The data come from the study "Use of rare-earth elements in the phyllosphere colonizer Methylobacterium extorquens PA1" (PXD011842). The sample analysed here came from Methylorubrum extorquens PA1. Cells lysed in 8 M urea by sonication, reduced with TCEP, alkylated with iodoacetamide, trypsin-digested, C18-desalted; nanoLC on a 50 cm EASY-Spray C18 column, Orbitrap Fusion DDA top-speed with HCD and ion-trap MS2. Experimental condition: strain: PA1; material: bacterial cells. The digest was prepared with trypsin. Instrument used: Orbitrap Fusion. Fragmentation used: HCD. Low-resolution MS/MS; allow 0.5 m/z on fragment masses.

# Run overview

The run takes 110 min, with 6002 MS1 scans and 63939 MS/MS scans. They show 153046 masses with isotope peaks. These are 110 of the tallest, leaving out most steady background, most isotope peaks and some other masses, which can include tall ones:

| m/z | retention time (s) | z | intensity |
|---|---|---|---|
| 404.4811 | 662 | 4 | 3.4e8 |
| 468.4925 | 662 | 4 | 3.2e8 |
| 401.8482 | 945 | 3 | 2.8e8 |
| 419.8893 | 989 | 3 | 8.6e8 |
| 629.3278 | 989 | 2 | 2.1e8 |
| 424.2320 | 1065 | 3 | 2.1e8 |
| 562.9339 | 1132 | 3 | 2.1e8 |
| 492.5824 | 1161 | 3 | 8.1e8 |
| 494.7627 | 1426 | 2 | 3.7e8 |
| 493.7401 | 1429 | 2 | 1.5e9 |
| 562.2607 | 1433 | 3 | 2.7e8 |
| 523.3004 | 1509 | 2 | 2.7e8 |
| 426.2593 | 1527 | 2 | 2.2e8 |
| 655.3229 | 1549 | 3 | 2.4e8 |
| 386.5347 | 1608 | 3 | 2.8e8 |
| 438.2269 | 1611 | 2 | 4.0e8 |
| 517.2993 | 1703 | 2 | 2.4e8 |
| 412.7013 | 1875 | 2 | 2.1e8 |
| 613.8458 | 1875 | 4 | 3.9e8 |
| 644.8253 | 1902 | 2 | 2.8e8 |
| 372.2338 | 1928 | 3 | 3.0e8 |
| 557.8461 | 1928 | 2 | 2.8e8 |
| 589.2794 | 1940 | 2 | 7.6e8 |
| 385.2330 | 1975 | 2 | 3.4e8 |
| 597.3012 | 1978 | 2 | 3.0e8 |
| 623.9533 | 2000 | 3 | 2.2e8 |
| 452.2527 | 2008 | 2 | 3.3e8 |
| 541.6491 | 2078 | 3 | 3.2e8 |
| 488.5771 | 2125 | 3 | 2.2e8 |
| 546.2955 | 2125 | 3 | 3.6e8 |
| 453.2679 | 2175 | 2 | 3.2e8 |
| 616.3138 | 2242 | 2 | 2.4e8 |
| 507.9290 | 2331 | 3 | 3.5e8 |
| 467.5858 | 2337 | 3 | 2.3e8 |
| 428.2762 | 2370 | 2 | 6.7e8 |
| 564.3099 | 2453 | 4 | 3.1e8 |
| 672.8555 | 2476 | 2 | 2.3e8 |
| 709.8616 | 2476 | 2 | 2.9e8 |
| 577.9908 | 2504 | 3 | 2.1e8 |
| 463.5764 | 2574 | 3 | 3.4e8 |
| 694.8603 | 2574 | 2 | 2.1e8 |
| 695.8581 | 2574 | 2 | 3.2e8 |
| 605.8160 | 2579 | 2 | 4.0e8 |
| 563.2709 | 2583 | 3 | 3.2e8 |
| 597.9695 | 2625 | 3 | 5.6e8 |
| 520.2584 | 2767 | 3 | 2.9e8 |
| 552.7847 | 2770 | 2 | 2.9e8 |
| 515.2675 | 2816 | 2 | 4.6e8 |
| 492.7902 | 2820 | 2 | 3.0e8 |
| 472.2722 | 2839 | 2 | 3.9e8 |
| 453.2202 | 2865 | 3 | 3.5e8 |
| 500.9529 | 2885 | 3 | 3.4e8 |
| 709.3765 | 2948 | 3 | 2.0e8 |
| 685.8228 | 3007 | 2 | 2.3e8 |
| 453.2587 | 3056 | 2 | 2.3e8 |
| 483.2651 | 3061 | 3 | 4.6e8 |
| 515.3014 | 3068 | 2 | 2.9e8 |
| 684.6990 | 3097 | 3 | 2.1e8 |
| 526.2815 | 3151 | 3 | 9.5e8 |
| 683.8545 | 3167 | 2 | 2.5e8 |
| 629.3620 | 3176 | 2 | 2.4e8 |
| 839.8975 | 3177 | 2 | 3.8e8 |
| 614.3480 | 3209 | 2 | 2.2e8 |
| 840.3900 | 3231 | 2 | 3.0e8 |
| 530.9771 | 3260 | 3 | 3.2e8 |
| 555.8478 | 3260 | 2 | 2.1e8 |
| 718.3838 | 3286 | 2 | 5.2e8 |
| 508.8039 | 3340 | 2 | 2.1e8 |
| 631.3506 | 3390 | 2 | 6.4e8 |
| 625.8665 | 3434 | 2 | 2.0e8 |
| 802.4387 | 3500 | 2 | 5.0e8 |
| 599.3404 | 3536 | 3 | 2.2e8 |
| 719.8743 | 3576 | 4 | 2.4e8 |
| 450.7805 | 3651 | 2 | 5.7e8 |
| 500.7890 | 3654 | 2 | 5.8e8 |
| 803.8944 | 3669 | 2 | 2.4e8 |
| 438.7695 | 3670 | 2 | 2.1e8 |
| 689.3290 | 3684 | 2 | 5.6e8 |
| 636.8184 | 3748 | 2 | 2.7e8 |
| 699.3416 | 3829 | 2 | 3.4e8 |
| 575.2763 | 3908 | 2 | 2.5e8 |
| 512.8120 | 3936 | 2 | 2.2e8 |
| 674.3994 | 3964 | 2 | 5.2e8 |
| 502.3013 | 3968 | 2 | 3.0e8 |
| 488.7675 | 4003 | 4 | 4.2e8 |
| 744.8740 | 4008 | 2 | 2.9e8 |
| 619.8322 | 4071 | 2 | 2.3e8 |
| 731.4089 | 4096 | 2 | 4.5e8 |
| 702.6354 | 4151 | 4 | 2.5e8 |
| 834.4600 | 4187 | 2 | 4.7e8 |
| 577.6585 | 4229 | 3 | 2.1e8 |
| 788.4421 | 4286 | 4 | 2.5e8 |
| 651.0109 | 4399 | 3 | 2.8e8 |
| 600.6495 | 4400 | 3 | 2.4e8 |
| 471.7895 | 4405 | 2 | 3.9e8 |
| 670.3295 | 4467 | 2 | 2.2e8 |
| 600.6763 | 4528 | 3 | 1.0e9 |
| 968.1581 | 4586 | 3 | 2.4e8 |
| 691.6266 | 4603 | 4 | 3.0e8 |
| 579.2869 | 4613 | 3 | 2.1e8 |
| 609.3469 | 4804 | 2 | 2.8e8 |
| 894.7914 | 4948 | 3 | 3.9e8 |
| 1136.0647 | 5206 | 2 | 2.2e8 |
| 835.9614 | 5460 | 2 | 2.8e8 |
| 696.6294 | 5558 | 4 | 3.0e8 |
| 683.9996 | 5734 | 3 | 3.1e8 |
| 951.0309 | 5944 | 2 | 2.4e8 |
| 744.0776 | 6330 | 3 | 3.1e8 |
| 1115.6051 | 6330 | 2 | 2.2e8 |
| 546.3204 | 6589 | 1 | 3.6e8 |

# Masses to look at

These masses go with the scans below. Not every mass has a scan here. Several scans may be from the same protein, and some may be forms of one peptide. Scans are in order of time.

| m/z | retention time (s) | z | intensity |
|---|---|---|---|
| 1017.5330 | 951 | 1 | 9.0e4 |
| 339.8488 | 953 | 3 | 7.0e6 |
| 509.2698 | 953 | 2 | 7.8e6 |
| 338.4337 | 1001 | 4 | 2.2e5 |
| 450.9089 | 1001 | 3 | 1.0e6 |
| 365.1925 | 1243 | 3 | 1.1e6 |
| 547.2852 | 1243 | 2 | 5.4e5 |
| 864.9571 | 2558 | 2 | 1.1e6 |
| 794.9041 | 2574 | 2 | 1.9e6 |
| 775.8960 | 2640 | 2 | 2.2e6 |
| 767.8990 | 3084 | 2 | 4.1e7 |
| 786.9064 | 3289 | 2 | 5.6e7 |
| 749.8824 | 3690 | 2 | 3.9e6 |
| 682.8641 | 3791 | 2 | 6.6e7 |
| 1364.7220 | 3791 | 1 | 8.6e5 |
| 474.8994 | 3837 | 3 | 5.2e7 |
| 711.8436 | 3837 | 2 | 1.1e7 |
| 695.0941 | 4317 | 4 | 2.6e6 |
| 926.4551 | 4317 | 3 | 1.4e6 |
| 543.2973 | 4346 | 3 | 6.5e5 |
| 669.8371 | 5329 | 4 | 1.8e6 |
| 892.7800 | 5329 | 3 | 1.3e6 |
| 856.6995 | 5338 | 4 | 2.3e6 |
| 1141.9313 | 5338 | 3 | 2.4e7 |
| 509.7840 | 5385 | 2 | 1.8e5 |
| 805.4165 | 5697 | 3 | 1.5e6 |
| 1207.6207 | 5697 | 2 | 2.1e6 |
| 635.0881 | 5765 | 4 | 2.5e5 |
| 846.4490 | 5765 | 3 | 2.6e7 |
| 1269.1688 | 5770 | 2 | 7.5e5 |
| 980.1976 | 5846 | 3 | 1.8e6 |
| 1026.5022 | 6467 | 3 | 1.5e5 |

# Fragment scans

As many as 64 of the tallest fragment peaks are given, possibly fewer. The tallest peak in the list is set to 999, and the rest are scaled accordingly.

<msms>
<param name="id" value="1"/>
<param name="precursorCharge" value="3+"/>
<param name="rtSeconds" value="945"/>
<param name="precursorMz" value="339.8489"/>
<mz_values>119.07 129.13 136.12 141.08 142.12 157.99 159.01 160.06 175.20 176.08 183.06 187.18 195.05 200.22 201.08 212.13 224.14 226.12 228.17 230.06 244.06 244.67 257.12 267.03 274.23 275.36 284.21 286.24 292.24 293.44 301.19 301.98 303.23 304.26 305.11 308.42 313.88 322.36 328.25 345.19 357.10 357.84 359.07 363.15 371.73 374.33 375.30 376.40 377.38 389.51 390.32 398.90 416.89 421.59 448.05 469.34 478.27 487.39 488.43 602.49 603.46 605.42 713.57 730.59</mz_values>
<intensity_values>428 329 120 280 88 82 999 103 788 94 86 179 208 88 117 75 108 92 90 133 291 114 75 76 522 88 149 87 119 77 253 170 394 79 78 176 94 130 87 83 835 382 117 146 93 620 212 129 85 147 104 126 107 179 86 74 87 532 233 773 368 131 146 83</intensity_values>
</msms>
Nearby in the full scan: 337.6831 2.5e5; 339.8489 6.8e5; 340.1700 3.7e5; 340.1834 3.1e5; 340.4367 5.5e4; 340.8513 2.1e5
Peak identities: y1+ +R (175.20) | y2+ +K (303.23) | y3+ +A (374.33) | y4+ +L (487.39) | y5+ +D (602.49) | b2+ +DA (187.18) | y2-NH3+ (286.24) | b5-H2O++ (257.12) | b6-H2O++ (313.88) | a2+ (159.01) | y3+ iso1 (375.30) | y4+ iso1 (488.43) | y5+ iso1 (603.46)
Assignment: DATQDLAKR
Probability: 0.99
Competing matches: none found

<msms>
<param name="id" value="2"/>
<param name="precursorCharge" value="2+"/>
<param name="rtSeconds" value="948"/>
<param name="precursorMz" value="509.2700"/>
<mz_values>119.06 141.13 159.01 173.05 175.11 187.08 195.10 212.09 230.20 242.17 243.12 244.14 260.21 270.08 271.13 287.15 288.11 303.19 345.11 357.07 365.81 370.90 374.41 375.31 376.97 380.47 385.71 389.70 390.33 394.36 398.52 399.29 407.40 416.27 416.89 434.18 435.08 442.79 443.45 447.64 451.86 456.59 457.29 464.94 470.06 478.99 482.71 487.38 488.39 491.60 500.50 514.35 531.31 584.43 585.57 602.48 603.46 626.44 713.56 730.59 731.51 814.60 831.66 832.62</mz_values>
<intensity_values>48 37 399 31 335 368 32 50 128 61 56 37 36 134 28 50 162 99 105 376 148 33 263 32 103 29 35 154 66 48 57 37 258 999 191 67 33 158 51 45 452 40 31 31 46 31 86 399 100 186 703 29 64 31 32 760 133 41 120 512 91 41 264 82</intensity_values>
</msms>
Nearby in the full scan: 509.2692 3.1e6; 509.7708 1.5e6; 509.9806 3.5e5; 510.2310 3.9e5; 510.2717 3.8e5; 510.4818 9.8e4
Same neutral mass as scan 1, in a different charge state and at about the same time. Recurring here: scan 1's b2+, y1+, y2+, y3+, y4+ and y5+.
Peak identities: y1+ +R (175.11) | y2+ +K (303.19) | y3+ +A (374.41) | y4+ +L (487.38) | y5+ +D (602.48) | y6+ +Q (730.59) | y6++ (365.81) | y7+ +T (831.66) | y8++ +A (451.86) | b2+ +DA (187.08) | b3+ +T (288.11) | b4+ +Q (416.27) | b5+ +D (531.31) | y5-H2O+ (584.43) | y6-NH3+ (713.56) | y7-NH3+ (814.60) | y7-H2O++ (407.40) | b3-H2O+ (270.08) | b5-NH3+ (514.35) | b6-H2O+ (626.44) | a2+ (159.01) | a3+ (260.21) | precursor-H2O++ (500.50) | y3+ iso1 (375.31) | y4+ iso1 (488.39) | y5+ iso1 (603.46) | y6+ iso1 (731.51) | y7+ iso1 (832.62)
Assignment: DATQDLAKR
Probability: 0.99
Competing matches: none found

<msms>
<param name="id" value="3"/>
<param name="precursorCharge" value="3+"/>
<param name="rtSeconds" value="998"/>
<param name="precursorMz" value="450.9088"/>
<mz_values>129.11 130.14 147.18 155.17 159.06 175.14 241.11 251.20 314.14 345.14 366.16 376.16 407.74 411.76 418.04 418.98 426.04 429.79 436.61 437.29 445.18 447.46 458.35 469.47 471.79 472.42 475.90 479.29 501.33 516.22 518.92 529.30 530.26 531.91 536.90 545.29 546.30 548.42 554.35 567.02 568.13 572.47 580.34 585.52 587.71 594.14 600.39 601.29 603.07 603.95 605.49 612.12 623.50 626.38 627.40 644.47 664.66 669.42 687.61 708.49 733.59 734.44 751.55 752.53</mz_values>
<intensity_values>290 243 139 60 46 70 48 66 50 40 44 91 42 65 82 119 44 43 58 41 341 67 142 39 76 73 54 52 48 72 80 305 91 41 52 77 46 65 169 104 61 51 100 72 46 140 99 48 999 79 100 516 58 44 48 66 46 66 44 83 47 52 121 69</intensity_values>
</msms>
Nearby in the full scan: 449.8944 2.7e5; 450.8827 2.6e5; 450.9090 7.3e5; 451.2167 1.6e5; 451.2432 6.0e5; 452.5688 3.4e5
Peak identities: y1+ +K (147.18) | y6+ (751.55) | y6++ (376.16) | b4+ (458.35) | b5+ +A (529.30) | b6+ +A (600.39) | b9++ +SVR (471.79) | b11++ +FD (603.07) | b7-H2O+ (669.42) | precursor-H2O+++ (445.18) | b5+ iso1 (530.26) | b6+ iso1 (601.29) | y6+ iso1 (752.53)
Assignment: TRAEAASVRFDK
Probability: 0.99
Competing matches: none found

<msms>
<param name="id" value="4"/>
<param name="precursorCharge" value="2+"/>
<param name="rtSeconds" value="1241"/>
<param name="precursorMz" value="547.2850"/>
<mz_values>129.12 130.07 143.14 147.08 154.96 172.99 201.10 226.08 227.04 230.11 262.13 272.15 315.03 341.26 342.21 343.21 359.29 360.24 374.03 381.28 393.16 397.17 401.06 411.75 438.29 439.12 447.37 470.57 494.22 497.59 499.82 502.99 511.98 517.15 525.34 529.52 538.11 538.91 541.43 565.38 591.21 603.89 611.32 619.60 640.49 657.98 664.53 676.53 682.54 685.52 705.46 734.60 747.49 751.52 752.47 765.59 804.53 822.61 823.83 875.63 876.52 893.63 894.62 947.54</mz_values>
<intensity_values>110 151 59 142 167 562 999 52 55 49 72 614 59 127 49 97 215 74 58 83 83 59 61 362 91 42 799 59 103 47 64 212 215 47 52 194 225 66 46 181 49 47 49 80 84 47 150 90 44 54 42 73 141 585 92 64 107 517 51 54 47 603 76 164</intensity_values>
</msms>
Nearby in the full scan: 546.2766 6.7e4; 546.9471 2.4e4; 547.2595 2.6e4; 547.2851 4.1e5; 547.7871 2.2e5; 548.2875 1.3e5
Against scan 3, the neutral mass is about 257.15 Da lighter. Shared peaks include scan 3's y1+ and y6+. Moved by the same mass: scan 3's b4+ to 201.10 (b2+ here), b5+ to 272.15 (b3+ here), b6+ to 343.21 (b4+ here).
Peak identities: y1+ +K (147.08) | y2+ +D (262.13) | y4+ +RF (565.38) | y5+ +V (664.53) | y6+ +S (751.52) | y7+ +A (822.61) | y7++ (411.75) | y8+ +A (893.63) | y8++ (447.37) | y9++ +E (511.98) | b2+ +AE (201.10) | b3+ +A (272.15) | b4+ +A (343.21) | b6+ +SV (529.52) | b7+ +R (685.52) | b9+ +FD (947.54) | y1-H2O+ (129.12) | y1-NH3+ (130.07) | y6-NH3+ (734.60) | y8-H2O+ (875.63) | y9-H2O++ (502.99) | a2+ (172.99) | y7-H2O+ or a8+ (804.53) | y6+ iso1 (752.47) | y8+ iso1 (894.62)
Assignment: AEAASVRFDK
Probability: 0.99
Competing matches: none found

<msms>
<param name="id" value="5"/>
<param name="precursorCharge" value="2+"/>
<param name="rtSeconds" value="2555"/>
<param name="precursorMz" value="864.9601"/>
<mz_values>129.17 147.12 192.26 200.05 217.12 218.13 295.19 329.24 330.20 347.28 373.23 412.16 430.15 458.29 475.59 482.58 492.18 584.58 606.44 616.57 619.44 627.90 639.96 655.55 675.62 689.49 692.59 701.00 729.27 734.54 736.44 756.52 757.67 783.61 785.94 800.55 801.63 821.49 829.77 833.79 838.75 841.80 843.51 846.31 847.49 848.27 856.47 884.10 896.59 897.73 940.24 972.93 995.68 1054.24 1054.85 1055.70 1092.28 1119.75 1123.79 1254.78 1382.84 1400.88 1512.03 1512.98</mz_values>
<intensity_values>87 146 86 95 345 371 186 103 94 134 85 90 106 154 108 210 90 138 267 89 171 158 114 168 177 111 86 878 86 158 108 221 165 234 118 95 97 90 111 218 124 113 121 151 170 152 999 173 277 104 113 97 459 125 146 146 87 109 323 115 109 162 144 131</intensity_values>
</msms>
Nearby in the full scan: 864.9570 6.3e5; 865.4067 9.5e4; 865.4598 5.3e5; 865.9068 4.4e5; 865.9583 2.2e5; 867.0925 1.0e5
Peak identities: y2+ +AK (218.13) | y3+ +E (347.28) | y5+ +MQ (606.44) | y6+ +Q (734.54) | b5+ (584.58) | b6+ +A (655.55) | b7+ +Q (783.61) | b8+ +I (896.59) | b9+ +V (995.68) | b10+ +Q (1123.79) | b11+ +M (1254.78) | b12+ +Q (1382.84) | b13+ +E (1512.03) | b13++ (756.52) | a1+ or y1-H2O+ (129.17) | b8+ iso1 (897.73) | b13+ iso1 (1512.98)
Assignment: REALNAQIVQMQEAK
Probability: 0.99
Competing matches: none found

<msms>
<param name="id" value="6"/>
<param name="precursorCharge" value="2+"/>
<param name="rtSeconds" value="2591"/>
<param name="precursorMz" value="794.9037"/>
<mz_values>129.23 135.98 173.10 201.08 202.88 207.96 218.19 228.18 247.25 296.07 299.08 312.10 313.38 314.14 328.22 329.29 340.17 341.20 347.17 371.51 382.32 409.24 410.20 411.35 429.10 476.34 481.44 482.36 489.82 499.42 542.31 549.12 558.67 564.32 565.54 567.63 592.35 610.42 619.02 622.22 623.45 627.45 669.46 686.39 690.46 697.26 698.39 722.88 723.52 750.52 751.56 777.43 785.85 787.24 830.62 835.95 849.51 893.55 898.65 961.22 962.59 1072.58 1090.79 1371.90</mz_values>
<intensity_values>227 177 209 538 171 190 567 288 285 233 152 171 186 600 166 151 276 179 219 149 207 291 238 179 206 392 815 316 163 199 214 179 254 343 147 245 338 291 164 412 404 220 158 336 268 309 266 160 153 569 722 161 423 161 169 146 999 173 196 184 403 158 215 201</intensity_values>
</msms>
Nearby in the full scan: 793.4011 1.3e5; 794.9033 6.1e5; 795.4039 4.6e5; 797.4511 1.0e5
Peak identities: y2+ +AK (218.19) | y3+ +E (347.17) | y5+ +M[Oxidation]Q (622.22) | y6+ +Q (750.52) | y7+ +V (849.51) | y8+ +I (962.59) | y9+ +Q (1090.79) | b2+ +EA (201.08) | b3+ +L (314.14) | b5+ +NA (499.42) | b6+ +Q (627.45) | y1-H2O+ (129.23) | y9-H2O+ (1072.58) | b3-H2O+ (296.07) | b6-NH3+ (610.42) | b7-NH3+ (723.52) | a2+ (173.10) | precursor-H2O++ (785.85)
Assignment: EALNAQIVQM[Oxidation]QEAK
Probability: 0.99
Competing matches: none found

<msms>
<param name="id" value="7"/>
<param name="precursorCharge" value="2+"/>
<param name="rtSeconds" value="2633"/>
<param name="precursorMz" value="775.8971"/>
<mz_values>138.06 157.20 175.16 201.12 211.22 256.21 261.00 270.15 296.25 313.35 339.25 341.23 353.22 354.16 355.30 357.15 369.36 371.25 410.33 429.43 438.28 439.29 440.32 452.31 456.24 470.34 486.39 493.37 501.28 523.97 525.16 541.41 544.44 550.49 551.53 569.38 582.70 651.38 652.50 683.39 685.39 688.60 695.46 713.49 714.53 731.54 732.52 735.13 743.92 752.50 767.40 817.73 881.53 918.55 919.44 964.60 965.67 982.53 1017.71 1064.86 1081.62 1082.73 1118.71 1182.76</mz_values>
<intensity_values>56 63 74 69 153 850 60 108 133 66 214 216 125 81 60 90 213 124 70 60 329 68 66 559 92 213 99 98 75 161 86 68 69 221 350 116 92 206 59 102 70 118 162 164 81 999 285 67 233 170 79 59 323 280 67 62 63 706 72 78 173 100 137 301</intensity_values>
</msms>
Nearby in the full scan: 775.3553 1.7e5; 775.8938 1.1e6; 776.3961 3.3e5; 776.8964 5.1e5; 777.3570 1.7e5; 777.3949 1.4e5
Peak identities: y1+ +R (175.16) | y4+ +NGM[Oxidation] (493.37) | y5+ +G (550.49) | y6+ +T (651.38) | y7+ +T (752.50) | y8+ +E (881.53) | y9+ +T (982.53) | y10+ +V (1081.62) | y11+ +T (1182.76) | b3+ +VGV (256.21) | b4+ +I (369.36) | b5+ +T (470.34) | b6+ +V (569.38) | y9-H2O+ (964.60) | b5-H2O+ (452.31) | b6-H2O+ (551.53) | y10+ iso1 (1082.73)
Assignment: VGVITVTETTGNGM[Oxidation]R
Probability: 0.99
Competing matches: none found

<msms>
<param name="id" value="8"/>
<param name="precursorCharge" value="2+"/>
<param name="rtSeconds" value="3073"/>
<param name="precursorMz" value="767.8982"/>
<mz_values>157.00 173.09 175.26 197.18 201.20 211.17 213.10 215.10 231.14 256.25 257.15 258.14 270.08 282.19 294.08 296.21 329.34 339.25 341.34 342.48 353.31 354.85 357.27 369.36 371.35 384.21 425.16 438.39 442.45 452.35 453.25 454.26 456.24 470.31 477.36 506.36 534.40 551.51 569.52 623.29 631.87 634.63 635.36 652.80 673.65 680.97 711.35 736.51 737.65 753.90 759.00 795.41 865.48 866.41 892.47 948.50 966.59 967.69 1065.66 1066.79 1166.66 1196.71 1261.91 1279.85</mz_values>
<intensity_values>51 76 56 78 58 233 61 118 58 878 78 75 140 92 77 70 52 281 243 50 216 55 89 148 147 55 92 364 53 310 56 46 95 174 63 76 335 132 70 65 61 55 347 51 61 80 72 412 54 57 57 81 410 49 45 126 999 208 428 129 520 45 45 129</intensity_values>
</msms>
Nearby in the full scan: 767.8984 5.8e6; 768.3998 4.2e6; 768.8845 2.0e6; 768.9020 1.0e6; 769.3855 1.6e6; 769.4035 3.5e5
Relative to scan 7, this peptide measures about 16.00 Da lighter. Recurring here: that scan's b3+, b4+, b5+, b6+ and y1+. Shifted by that mass: that scan's y4+ to 477.36, y5+ to 534.40, y6+ to 635.36, y7+ to 736.51, y8+ to 865.48.
Peak identities: y1+ +R (175.26) | y4+ +NGM (477.36) | y5+ +G (534.40) | y6+ +T (635.36) | y7+ +T (736.51) | y8+ +E (865.48) | y9+ +T (966.59) | y10+ +V (1065.66) | y11+ +T (1166.66) | y12+ +I (1279.85) | b3+ +VGV (256.25) | b4+ +I (369.36) | b5+ +T (470.31) | b6+ +V (569.52) | y9-H2O+ (948.50) | b5-H2O+ (452.35) | b6-H2O+ (551.51) | a4+ (341.34) | a5+ (442.45) | precursor-H2O++ (759.00) | b5-H2O+ iso1 (453.25) | y7+ iso1 (737.65) | y8+ iso1 (866.41) | y9+ iso1 (967.69) | y10+ iso1 (1066.79)
Assignment: VGVITVTETTGNGMR
Probability: 0.99
Competing matches: none found

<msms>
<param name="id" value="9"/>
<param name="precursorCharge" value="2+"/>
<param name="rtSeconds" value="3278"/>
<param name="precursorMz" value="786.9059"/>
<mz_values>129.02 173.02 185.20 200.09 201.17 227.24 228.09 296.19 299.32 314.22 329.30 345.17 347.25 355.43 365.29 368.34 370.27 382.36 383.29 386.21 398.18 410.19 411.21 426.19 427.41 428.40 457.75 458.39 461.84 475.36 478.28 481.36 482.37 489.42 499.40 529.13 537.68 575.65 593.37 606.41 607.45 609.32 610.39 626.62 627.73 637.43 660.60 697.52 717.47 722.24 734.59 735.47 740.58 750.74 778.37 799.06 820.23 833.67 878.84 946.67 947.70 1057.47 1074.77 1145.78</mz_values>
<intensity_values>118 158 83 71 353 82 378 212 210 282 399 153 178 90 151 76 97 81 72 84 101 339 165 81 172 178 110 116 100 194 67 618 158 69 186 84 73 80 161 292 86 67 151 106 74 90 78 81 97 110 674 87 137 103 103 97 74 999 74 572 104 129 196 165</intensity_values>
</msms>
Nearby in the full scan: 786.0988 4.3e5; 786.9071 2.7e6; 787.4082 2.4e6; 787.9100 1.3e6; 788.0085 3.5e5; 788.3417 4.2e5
Against scan 6, the neutral mass is about 16.00 Da lighter. Recurring here: that scan's b2+, b3+, b5+ and y3+. Moved by the same mass: that scan's y5+ to 606.41, y6+ to 734.59, y7+ to 833.67, y8+ to 946.67, y9+ to 1074.77.
Peak identities: y3+ +EAK (347.25) | y4+ +Q (475.36) | y5+ +M (606.41) | y6+ +Q (734.59) | y7+ +V (833.67) | y8+ +I (946.67) | y9+ +Q (1074.77) | y10+ +A (1145.78) | b2+ +EA (201.17) | b3+ +L (314.22) | b4+ +N (428.40) | b5+ +A (499.40) | b7+ +QI (740.58) | y2-H2O+ (200.09) | y3-H2O+ (329.30) | y4-NH3+ (458.39) | y6-NH3+ (717.47) | b3-H2O+ (296.19) | b4-H2O+ (410.19) | b5-H2O+ (481.36) | b6-H2O+ (609.32) | b6-NH3+ (610.39) | precursor-H2O++ (778.37) | y5+ iso1 (607.45) | y6+ iso1 (735.47) | y8+ iso1 (947.70)
Assignment: EALNAQIVQMQEAK
Probability: 0.99
Competing matches: none found

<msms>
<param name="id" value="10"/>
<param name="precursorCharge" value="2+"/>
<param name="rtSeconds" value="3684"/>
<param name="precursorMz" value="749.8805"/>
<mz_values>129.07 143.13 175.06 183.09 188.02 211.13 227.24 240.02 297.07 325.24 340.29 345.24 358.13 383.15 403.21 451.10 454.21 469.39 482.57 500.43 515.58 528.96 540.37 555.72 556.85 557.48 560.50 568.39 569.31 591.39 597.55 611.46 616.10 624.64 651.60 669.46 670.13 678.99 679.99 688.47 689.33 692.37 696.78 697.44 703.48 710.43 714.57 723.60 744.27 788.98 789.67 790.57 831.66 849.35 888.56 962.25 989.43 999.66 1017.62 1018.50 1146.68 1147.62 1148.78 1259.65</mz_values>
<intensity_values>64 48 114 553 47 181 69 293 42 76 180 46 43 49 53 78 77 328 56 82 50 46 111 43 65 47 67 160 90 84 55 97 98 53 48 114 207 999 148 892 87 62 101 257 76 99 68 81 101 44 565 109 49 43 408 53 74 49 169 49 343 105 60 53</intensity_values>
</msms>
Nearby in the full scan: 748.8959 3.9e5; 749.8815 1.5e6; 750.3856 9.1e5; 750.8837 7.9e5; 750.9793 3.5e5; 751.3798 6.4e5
Peak identities: y1+ +R (175.06) | y3+ +ID (403.21) | y5+ +GM (591.39) | y6+ +P (688.47) | y7+ +T (789.67) | y8+ +V (888.56) | y9+ +E (1017.62) | y10+ +E (1146.68) | y11+ +I (1259.65) | y12++ +P (678.99) | y13++ +A (714.57) | b2+ +AA (143.13) | b6+ (611.46) | b7+ +V (710.43) | y9-H2O+ (999.66) | y9-H2O++ (500.43) | y12-H2O++ (670.13) | b7-H2O+ (692.37) | a4+ (325.24) | y6+ iso1 (689.33) | y7+ iso1 (790.57) | y9+ iso1 (1018.50) | y10+ iso1 (1147.62)
Assignment: AAPIEEVTPGMIDR
Probability: 0.99
Competing matches: none found

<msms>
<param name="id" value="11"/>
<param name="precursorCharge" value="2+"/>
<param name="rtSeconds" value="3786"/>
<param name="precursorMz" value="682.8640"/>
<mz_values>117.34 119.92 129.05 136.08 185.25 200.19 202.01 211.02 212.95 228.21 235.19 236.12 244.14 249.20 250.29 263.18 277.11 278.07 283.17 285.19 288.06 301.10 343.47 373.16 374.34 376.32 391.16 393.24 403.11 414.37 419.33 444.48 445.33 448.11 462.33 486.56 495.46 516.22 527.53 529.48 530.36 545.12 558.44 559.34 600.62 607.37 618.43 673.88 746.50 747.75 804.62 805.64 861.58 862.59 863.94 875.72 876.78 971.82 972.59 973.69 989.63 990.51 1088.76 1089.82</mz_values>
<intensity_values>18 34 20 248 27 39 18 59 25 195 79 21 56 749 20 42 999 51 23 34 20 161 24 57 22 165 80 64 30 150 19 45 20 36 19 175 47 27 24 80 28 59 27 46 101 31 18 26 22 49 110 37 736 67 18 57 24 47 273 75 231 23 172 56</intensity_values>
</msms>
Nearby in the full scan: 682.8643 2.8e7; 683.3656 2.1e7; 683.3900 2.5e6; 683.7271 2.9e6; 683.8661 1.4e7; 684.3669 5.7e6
Peak identities: y2+ +PK (244.14) | y4+ +IG (414.37) | y5+ +D (529.48) | y6+ +A (600.62) | y8+ +GF (804.62) | y9+ +G (861.58) | y10+ +Q (989.63) | y10++ (495.46) | y11+ +V (1088.76) | b2+ +IY (277.11) | b3+ +V (376.32) | b6+ +QGG (618.43) | y10-NH3+ (972.59) | a2+ (249.20) | y3+ or y6++ (301.10) | b4-H2O+ or y10-H2O++ (486.56) | imm. Y (136.08) | y5+ iso1 (530.36) | y8+ iso1 (805.64) | y9+ iso1 (862.59) | y10-NH3+ iso1 (973.69) | y10+ iso1 (990.51) | y11+ iso1 (1089.82)
Assignment: IYVQGGFADIGPK
Probability: 0.99
Competing matches: none found

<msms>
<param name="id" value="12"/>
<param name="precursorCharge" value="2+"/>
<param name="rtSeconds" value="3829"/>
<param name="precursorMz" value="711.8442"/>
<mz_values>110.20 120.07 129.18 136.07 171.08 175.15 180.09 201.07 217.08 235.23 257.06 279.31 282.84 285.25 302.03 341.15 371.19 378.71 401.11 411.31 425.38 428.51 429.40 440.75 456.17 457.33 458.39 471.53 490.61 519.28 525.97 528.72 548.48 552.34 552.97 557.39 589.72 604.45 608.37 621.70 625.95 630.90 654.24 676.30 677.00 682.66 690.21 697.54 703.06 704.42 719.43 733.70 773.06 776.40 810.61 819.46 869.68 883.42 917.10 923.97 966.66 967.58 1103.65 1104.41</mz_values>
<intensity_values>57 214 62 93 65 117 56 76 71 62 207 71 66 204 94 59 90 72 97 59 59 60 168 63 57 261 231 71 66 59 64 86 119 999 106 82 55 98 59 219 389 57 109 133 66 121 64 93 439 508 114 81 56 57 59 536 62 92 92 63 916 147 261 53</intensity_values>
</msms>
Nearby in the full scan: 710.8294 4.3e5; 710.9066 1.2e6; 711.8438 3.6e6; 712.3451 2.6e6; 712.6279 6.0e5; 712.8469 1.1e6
Peak identities: y1+ +R (175.15) | y5+ (557.39) | y6+ +F (704.42) | y7+ +D (819.46) | y8+ +F (966.66) | y9+ +H (1103.65) | y9++ (552.34) | y10++ +F (625.95) | y11++ +T (676.30) | b4+ (457.33) | b5+ +F (604.45) | b6+ +D (719.43) | a4+ (429.40) | precursor-H2O++ (703.06) | imm. H (110.20) | imm. F (120.07) | y8+ iso1 (967.58)
Assignment: ATFHFDFVGPER
Probability: 0.99
Competing matches: none found

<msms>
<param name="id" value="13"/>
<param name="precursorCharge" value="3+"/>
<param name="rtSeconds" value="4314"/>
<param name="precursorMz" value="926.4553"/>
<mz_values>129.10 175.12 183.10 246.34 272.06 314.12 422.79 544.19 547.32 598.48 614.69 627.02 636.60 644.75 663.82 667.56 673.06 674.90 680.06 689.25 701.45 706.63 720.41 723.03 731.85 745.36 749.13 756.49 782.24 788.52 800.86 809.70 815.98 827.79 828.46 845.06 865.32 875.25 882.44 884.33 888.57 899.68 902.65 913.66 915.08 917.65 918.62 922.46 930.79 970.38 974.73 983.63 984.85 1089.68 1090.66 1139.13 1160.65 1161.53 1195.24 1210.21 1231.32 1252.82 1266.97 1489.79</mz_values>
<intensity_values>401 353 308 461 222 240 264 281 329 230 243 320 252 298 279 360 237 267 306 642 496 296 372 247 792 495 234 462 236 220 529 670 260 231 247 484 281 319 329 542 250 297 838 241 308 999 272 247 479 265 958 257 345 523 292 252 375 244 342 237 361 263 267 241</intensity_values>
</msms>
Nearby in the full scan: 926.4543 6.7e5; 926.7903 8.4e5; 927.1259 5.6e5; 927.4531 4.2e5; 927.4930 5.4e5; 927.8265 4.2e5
Peak identities: y1+ +R (175.12) | y2+ +A (246.34) | y6+ (706.63) | y9+ +PGG (917.65) | y10+ +G (974.73) | y11+ +D (1089.68) | y12+ +A (1160.65) | y22++ (1139.13) | y26+++ (888.57) | b13++ (689.25) | b14+ +I (1489.79) | b14++ (745.36) | b15++ +Q (809.70) | b17++ +AD (902.65) | b24++ (1210.21) | b25++ +L (1266.97) | y9-H2O+ (899.68) | b13-H2O++ (680.06) | a8+ (788.52) | b7+ or y14++ (701.45) | b16++ or b25+++ (845.06) | y9+ iso1 (918.62) | y11+ iso1 (1090.66) | y12+ iso1 (1161.53)
Assignment: DGKAEEADRDFAAIQADGPGGYALLAR
Probability: 0.99
Competing matches: none found

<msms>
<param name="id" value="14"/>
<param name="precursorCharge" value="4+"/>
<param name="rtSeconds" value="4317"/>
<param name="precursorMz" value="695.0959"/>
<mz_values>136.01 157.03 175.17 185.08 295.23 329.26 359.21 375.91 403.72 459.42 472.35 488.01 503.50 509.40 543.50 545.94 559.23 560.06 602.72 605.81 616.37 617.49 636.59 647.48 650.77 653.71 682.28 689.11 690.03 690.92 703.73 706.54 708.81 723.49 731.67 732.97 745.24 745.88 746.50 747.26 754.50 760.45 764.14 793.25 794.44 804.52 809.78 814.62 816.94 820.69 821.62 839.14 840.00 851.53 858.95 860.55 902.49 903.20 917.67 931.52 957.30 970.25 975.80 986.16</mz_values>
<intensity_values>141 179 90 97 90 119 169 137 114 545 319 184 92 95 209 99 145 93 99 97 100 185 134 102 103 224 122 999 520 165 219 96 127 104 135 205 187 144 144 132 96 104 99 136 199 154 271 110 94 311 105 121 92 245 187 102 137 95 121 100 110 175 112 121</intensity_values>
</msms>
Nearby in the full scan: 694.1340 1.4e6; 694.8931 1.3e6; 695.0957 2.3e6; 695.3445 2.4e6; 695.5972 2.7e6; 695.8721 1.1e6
Same neutral mass as scan 13, at another charge and at about the same time. Shared peaks include scan 13's b13++, b15++, b17++, y1+, y6+ and y9+.
Peak identities: y1+ +R (175.17) | y3+ +LA (359.21) | y4+ +L (472.35) | y5+ +A (543.50) | y6+ +Y (706.54) | y8+ +GG (820.69) | y9+ +P (917.67) | y9++ (459.42) | y10++ +G (488.01) | b13++ (689.11) | b15++ +IQ (809.78) | b17++ +AD (902.49) | y7-NH3+ (746.50) | imm. Y (136.01) | y8+ iso1 (821.62)
Assignment: DGKAEEADRDFAAIQADGPGGYALLAR
Probability: 0.99
Competing matches: none found

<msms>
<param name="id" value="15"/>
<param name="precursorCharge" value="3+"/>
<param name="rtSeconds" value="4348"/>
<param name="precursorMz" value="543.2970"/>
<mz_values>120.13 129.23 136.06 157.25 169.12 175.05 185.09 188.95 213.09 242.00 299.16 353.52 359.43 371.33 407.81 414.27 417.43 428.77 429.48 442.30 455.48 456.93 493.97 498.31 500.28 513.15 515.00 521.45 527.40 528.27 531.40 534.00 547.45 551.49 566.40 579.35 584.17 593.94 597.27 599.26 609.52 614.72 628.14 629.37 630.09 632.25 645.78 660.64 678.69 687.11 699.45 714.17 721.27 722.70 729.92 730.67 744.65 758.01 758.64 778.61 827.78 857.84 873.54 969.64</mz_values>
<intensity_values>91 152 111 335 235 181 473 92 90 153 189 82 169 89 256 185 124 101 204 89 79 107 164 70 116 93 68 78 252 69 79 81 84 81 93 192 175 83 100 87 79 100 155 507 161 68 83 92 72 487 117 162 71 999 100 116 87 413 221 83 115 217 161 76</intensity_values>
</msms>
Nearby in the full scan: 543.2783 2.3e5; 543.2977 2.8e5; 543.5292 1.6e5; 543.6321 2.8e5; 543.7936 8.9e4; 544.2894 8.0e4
Peak identities: y1+ +R (175.05) | y9++ (493.97) | y12++ +TGI (629.37) | y13++ +D (687.11) | y14++ +A (722.70) | y15++ +A (758.01) | b2+ +LA (185.09) | b4+ +AD (371.33) | b8+ (699.45) | a2+ or y1-H2O+ (157.25) | b9++ or y7++ (407.81)
Assignment: LAADTGIGDALRDLAR
Probability: 0.99
Competing matches: none found

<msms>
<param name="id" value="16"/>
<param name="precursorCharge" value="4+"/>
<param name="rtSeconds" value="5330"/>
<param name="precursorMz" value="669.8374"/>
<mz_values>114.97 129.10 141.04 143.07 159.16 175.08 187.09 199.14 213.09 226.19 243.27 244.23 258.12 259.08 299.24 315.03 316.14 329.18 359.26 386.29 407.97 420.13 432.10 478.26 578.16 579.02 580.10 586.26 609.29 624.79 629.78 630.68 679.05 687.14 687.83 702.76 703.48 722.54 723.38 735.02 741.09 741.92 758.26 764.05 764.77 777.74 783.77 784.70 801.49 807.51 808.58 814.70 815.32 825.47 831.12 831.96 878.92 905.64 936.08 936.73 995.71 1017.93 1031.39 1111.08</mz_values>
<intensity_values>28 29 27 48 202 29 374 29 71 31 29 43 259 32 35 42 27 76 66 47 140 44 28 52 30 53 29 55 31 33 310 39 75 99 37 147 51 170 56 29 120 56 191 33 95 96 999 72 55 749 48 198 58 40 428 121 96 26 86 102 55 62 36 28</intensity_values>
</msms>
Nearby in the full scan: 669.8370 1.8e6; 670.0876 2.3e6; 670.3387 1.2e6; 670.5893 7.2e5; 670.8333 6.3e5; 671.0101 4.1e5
Against scan 15, this peptide measures about 1048.45 Da heavier. The peaks in common include that scan's y1+, y12++, y13++, y14++ and y15++.
Peak identities: y1+ +R (175.08) | y3+ +LA (359.26) | y7++ (407.97) | y12++ (629.78) | y13++ +D (687.14) | y14++ +A (722.54) | y15++ +A (758.26) | y16++ +L (814.70) | y17++ +K (878.92) | y18++ +D (936.08) | y20+++ +AY (702.76) | y21+++ +D (741.09) | y22+++ +A (764.77) | y23+++ +G (783.77) | y24+++ +A (807.51) | y25+++ +A (831.12) | b2+ +DA (187.09) | b3+ +A (258.12) | b4+ +A (329.18) | b5+ +G (386.29) | a2+ (159.16) | y23-H2O+++ or y23-NH3+++ (777.74)
Assignment: DAAAGADAYDKLAADTGIGDALRDLAR
Probability: 0.99
Competing matches: none found

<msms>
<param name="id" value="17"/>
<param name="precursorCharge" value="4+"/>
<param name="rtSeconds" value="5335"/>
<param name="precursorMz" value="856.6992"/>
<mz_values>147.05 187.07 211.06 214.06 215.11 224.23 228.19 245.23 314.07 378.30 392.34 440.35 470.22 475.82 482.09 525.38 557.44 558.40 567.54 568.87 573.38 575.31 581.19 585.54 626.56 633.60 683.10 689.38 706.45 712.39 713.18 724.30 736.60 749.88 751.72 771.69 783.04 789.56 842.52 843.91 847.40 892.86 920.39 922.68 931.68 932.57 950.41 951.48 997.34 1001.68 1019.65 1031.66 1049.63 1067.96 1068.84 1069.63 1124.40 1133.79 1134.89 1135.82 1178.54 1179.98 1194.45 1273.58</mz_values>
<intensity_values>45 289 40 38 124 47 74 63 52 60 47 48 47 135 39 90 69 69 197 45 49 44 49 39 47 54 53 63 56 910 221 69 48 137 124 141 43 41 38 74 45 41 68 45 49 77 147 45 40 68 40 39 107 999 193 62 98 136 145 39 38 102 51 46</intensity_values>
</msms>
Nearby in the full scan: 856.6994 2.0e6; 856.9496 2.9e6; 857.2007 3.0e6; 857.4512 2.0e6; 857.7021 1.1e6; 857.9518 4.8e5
Peak identities: y1+ +K (147.05) | y5+ (575.31) | y7+ +PV (771.69) | y8+ +A (842.52) | y11+ +PGH (1133.79) | y11++ (567.54) | y15++ (789.56) | y21++ (1067.96) | y21+++ (712.39) | y22++ +L (1124.40) | y22+++ (749.88) | b2+ +TL (215.11) | b3+ +Y (378.30) | b9+ (950.41) | b9++ (475.82) | b10+ +V (1049.63) | b10++ (525.38) | y5-H2O+ (557.44) | b9-H2O+ (932.57) | a2+ (187.07) | b9+ iso1 (951.48)
Assignment: TLYSGEVEAVQLPGSEGEMTVLPGHAPVLTTLK
Probability: 0.90
Competing matches: none found

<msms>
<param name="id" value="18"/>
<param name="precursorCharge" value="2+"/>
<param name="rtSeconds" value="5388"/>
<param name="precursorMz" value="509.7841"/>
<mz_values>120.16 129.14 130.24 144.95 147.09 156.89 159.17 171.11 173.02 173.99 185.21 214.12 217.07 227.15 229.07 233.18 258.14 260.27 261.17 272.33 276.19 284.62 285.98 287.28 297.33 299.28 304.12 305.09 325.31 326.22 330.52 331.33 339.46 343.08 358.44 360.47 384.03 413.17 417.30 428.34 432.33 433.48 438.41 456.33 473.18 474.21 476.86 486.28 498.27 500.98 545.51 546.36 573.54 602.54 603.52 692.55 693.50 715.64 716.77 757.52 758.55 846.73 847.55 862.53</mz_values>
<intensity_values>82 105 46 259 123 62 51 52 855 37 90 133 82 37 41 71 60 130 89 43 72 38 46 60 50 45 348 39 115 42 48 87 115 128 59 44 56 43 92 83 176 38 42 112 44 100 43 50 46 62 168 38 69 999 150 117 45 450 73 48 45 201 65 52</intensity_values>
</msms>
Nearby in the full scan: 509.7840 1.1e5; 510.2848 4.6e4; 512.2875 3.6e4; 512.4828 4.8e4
Peak identities: y1+ +K (147.09) | y2+ +L (260.27) | y3+ +A (331.33) | y4+ +T (432.33) | y4++ (217.07) | y5+ +L (545.51) | y6+ +G (602.54) | y7+ +L (715.64) | y8+ +M (846.73) | b1+ +[Carbamyl]-E (173.02) | b2+ +M (304.12) | b3+ +L (417.30) | b4+ +G (474.21) | y1-H2O+ (129.14) | b4-H2O+ (456.33) | a1+ (144.95) | a2+ (276.19) | y4+ iso1 (433.48) | y5+ iso1 (546.36) | y6+ iso1 (603.52) | y7+ iso1 (716.77) | y8+ iso1 (847.55)
Assignment: [Carbamyl]-EMLGLTALK
Probability: 0.90
Competing matches: none found

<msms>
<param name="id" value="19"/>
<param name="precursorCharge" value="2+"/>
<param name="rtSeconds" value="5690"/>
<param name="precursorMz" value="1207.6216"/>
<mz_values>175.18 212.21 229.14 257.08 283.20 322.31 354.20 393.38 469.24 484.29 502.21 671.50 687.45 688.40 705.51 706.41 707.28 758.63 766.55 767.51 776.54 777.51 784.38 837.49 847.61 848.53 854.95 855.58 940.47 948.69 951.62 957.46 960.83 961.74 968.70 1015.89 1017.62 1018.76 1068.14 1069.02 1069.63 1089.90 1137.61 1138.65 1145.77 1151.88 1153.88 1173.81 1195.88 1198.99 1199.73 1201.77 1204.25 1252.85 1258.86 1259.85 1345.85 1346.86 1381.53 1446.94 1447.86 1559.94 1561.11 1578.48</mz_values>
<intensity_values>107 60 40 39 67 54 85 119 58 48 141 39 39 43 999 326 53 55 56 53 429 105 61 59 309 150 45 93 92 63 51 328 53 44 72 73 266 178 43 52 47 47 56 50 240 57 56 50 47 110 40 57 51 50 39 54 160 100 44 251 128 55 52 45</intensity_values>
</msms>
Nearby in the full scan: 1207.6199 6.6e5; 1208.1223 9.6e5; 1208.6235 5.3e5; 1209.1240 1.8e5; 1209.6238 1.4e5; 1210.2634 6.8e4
Peak identities: y1+ +R (175.18) | y2+ +F (322.31) | y3+ +A (393.38) | y6+ +PTN (705.51) | y7+ +A (776.54) | y8+ +A (847.61) | y10+ +GL (1017.62) | y11+ +Q (1145.77) | y12+ +L (1258.86) | y13+ +S (1345.85) | y14+ +T (1446.94) | y15+ +L (1559.94) | y19++ (957.46) | b2+ +LD (229.14) | b5+ +GTD (502.21) | b8+ +PNA (784.38) | b9+ +A (855.58) | b10+ +L (968.70) | b11+ +T (1069.63) | y6-H2O+ (687.45) | y6-NH3+ (688.40) | y7-H2O+ (758.63) | b2-NH3+ (212.21) | b5-H2O+ (484.29) | b8-H2O+ (766.55) | b9-H2O+ (837.49) | b10-NH3+ (951.62) | b13-NH3+ (1252.85) | a10+ (940.47) | precursor-H2O++ (1198.99) | y6+ iso1 (706.41) | y7+ iso1 (777.51) | y8+ iso1 (848.53) | y10+ iso1 (1018.76) | y13+ iso1 (1346.86) | y14+ iso1 (1447.86) | y15+ iso1 (1561.11)
Assignment: LDGTDPNAALTSLQGLAAPTNAFR
Probability: 0.99
Competing matches: none found

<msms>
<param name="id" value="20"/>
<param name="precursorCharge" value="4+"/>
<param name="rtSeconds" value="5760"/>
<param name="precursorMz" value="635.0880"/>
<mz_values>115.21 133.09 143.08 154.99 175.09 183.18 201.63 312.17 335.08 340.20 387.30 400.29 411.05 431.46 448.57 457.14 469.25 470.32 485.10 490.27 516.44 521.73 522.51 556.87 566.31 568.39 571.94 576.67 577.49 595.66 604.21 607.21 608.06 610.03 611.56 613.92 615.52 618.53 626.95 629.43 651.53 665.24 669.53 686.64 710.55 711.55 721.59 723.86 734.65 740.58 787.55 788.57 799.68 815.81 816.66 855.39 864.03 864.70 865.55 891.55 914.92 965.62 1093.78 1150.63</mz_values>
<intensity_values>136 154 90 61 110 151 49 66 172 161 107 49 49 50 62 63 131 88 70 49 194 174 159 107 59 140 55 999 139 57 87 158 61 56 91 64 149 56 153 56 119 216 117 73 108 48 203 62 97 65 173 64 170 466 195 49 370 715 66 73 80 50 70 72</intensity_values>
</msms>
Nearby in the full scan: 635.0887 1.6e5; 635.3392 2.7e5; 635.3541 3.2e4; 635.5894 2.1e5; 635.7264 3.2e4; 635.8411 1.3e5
Compared with scan 10, this peptide measures about 1038.58 Da heavier. The peaks in common include scan 10's b2+, b6+, b7+ and y1+.
Peak identities: y1+ +R (175.09) | y3+ +LV (387.30) | y4+ +E (516.44) | y5+ +V (615.52) | y6+ +A (686.64) | y11++ (665.24) | y12++ +I (721.59) | y15++ +PGM (864.03) | y15+++ (576.67) | y16++ +T (914.92) | b2+ +AA (143.08) | b6+ (611.56) | b7+ +V (710.55) | b10+ +TPG (965.62) | y6-NH3+ (669.53) | a2+ (115.21) | y14++ or y7+ (815.81) | b7+ iso1 (711.55)
Assignment: AAPIEEVTPGMIDREIEAVELVR
Probability: 0.99
Competing matches: none found

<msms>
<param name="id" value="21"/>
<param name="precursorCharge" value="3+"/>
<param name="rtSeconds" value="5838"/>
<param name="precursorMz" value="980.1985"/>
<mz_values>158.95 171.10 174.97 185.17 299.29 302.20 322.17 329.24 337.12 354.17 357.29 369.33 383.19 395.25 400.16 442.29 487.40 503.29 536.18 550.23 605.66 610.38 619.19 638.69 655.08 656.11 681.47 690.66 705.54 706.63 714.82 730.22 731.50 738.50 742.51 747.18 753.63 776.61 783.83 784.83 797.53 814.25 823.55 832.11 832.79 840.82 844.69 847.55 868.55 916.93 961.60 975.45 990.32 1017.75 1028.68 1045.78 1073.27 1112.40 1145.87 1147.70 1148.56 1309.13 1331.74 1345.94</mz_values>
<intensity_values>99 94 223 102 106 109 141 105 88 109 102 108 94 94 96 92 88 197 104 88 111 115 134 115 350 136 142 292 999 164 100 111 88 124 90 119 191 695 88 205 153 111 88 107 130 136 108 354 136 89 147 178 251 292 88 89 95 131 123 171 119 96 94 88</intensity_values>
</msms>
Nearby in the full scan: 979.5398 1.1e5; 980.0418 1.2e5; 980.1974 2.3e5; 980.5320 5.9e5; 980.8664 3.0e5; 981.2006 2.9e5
Relative to scan 19, the neutral mass is about 524.35 Da heavier. The peaks in common include scan 19's y2+, y6+, y7+, y8+, y10+, y11+ and y13+. Shifted by that mass: that scan's b2+ to 753.63 (b7+ here).
Peak identities: y2+ +FR (322.17) | y6+ (705.54) | y7+ +A (776.61) | y8+ +A (847.55) | y10+ +GL (1017.75) | y11+ +Q (1145.87) | y13+ +SL (1345.94) | b4+ (369.33) | b6+ +RL (638.69) | b7+ +D (753.63) | b13++ (655.08) | b14++ +A (690.66) | b15++ +L (747.18) | b16++ +T (797.53) | b19++ +SLQ (961.60) | b20++ +G (990.32) | b17-H2O++ (832.11) | b22-H2O++ (1073.27) | y6+ iso1 (706.63)
Assignment: AALLRLDGTDPNAALTSLQGLAAPTNAFR
Probability: 0.99
Competing matches: none found

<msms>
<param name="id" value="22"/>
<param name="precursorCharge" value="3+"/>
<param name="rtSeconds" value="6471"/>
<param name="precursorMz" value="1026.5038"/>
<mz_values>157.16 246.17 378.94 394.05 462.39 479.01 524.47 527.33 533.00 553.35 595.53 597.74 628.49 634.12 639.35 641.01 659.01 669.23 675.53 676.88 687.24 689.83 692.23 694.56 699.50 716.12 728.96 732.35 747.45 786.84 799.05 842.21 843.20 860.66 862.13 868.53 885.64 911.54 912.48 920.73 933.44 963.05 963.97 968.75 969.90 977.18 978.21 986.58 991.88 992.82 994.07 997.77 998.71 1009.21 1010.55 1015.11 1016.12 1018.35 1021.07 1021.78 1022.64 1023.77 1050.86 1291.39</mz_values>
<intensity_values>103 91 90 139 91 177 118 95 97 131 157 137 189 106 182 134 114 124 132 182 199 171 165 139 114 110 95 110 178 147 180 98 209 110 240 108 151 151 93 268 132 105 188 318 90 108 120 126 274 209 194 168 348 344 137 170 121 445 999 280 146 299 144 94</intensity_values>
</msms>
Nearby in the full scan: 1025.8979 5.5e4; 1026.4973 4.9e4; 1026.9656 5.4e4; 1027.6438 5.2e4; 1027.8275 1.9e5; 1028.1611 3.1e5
Peak identities: -
Assignment: unassigned

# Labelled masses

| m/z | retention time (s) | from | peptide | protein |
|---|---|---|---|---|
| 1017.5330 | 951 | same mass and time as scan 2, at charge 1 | DATQDLAKR | atpC |
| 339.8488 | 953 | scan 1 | DATQDLAKR | atpC |
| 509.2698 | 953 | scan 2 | DATQDLAKR | atpC |
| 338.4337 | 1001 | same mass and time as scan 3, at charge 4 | TRAEAASVRFDK | Tetratricopeptide repeat protein (A0AAX3WFA1) |
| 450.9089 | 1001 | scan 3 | TRAEAASVRFDK | Tetratricopeptide repeat protein (A0AAX3WFA1) |
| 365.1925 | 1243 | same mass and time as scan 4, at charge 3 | AEAASVRFDK | Tetratricopeptide repeat protein (A0AAX3WFA1) |
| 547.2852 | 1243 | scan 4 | AEAASVRFDK | Tetratricopeptide repeat protein (A0AAX3WFA1) |
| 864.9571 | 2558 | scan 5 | REALNAQIVQMQEAK | atpC |
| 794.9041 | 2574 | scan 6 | EALNAQIVQM[Oxidation]QEAK | atpC |
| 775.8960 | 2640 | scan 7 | VGVITVTETTGNGM[Oxidation]R | atpC |
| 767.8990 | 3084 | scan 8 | VGVITVTETTGNGMR | atpC |
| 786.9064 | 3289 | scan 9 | EALNAQIVQMQEAK | atpC |
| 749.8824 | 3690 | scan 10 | AAPIEEVTPGMIDR | atpC |
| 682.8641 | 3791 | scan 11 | IYVQGGFADIGPK | atpC |
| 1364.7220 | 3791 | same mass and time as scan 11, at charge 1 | IYVQGGFADIGPK | atpC |
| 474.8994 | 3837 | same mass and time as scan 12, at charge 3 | ATFHFDFVGPER | atpC |
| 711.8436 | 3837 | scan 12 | ATFHFDFVGPER | atpC |
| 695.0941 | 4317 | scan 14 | DGKAEEADRDFAAIQADGPGGYALLAR | Tetratricopeptide repeat protein (A0AAX3WFA1) |
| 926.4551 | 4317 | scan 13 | DGKAEEADRDFAAIQADGPGGYALLAR | Tetratricopeptide repeat protein (A0AAX3WFA1) |
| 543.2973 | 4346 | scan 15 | LAADTGIGDALRDLAR | Tetratricopeptide repeat protein (A0AAX3WFA1) |
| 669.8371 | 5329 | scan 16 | DAAAGADAYDKLAADTGIGDALRDLAR | Tetratricopeptide repeat protein (A0AAX3WFA1) |
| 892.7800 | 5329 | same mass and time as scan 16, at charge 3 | DAAAGADAYDKLAADTGIGDALRDLAR | Tetratricopeptide repeat protein (A0AAX3WFA1) |
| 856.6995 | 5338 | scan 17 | TLYSGEVEAVQLPGSEGEMTVLPGHAPVLTTLK | atpC |
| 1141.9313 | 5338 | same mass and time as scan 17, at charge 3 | TLYSGEVEAVQLPGSEGEMTVLPGHAPVLTTLK | atpC |
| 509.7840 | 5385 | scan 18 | [Carbamyl]-EMLGLTALK | Tetratricopeptide repeat protein (A0AAX3WFA1) |
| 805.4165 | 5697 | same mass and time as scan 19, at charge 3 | LDGTDPNAALTSLQGLAAPTNAFR | Tetratricopeptide repeat protein (A0AAX3WFA1) |
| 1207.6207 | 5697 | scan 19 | LDGTDPNAALTSLQGLAAPTNAFR | Tetratricopeptide repeat protein (A0AAX3WFA1) |
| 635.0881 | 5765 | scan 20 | AAPIEEVTPGMIDREIEAVELVR | atpC |
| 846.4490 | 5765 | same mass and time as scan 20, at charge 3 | AAPIEEVTPGMIDREIEAVELVR | atpC |
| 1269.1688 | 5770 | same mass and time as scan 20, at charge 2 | AAPIEEVTPGMIDREIEAVELVR | atpC |
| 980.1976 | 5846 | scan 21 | AALLRLDGTDPNAALTSLQGLAAPTNAFR | Tetratricopeptide repeat protein (A0AAX3WFA1) |
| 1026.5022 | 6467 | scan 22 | unknown | - |

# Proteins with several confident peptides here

- Scans 1, 2, 5, 6, 7, 8, 9, 10, 11, 12, 17 and 20: 9 peptides of ATP synthase epsilon chain (atpC, A0A1S1P610, Methylorubrum extorquens). These scans cover residues 2-74 and 83-128 of its 133 residues.
- Scans 3, 4, 13, 14, 15, 16, 18, 19 and 21: 8 peptides of Tetratricopeptide repeat protein (KEC54_22720, A0AAX3WFA1, Methylorubrum extorquens). These scans cover residues 54-65, 72-98, 109-135, 138-166 and 171-179 of its 236 residues.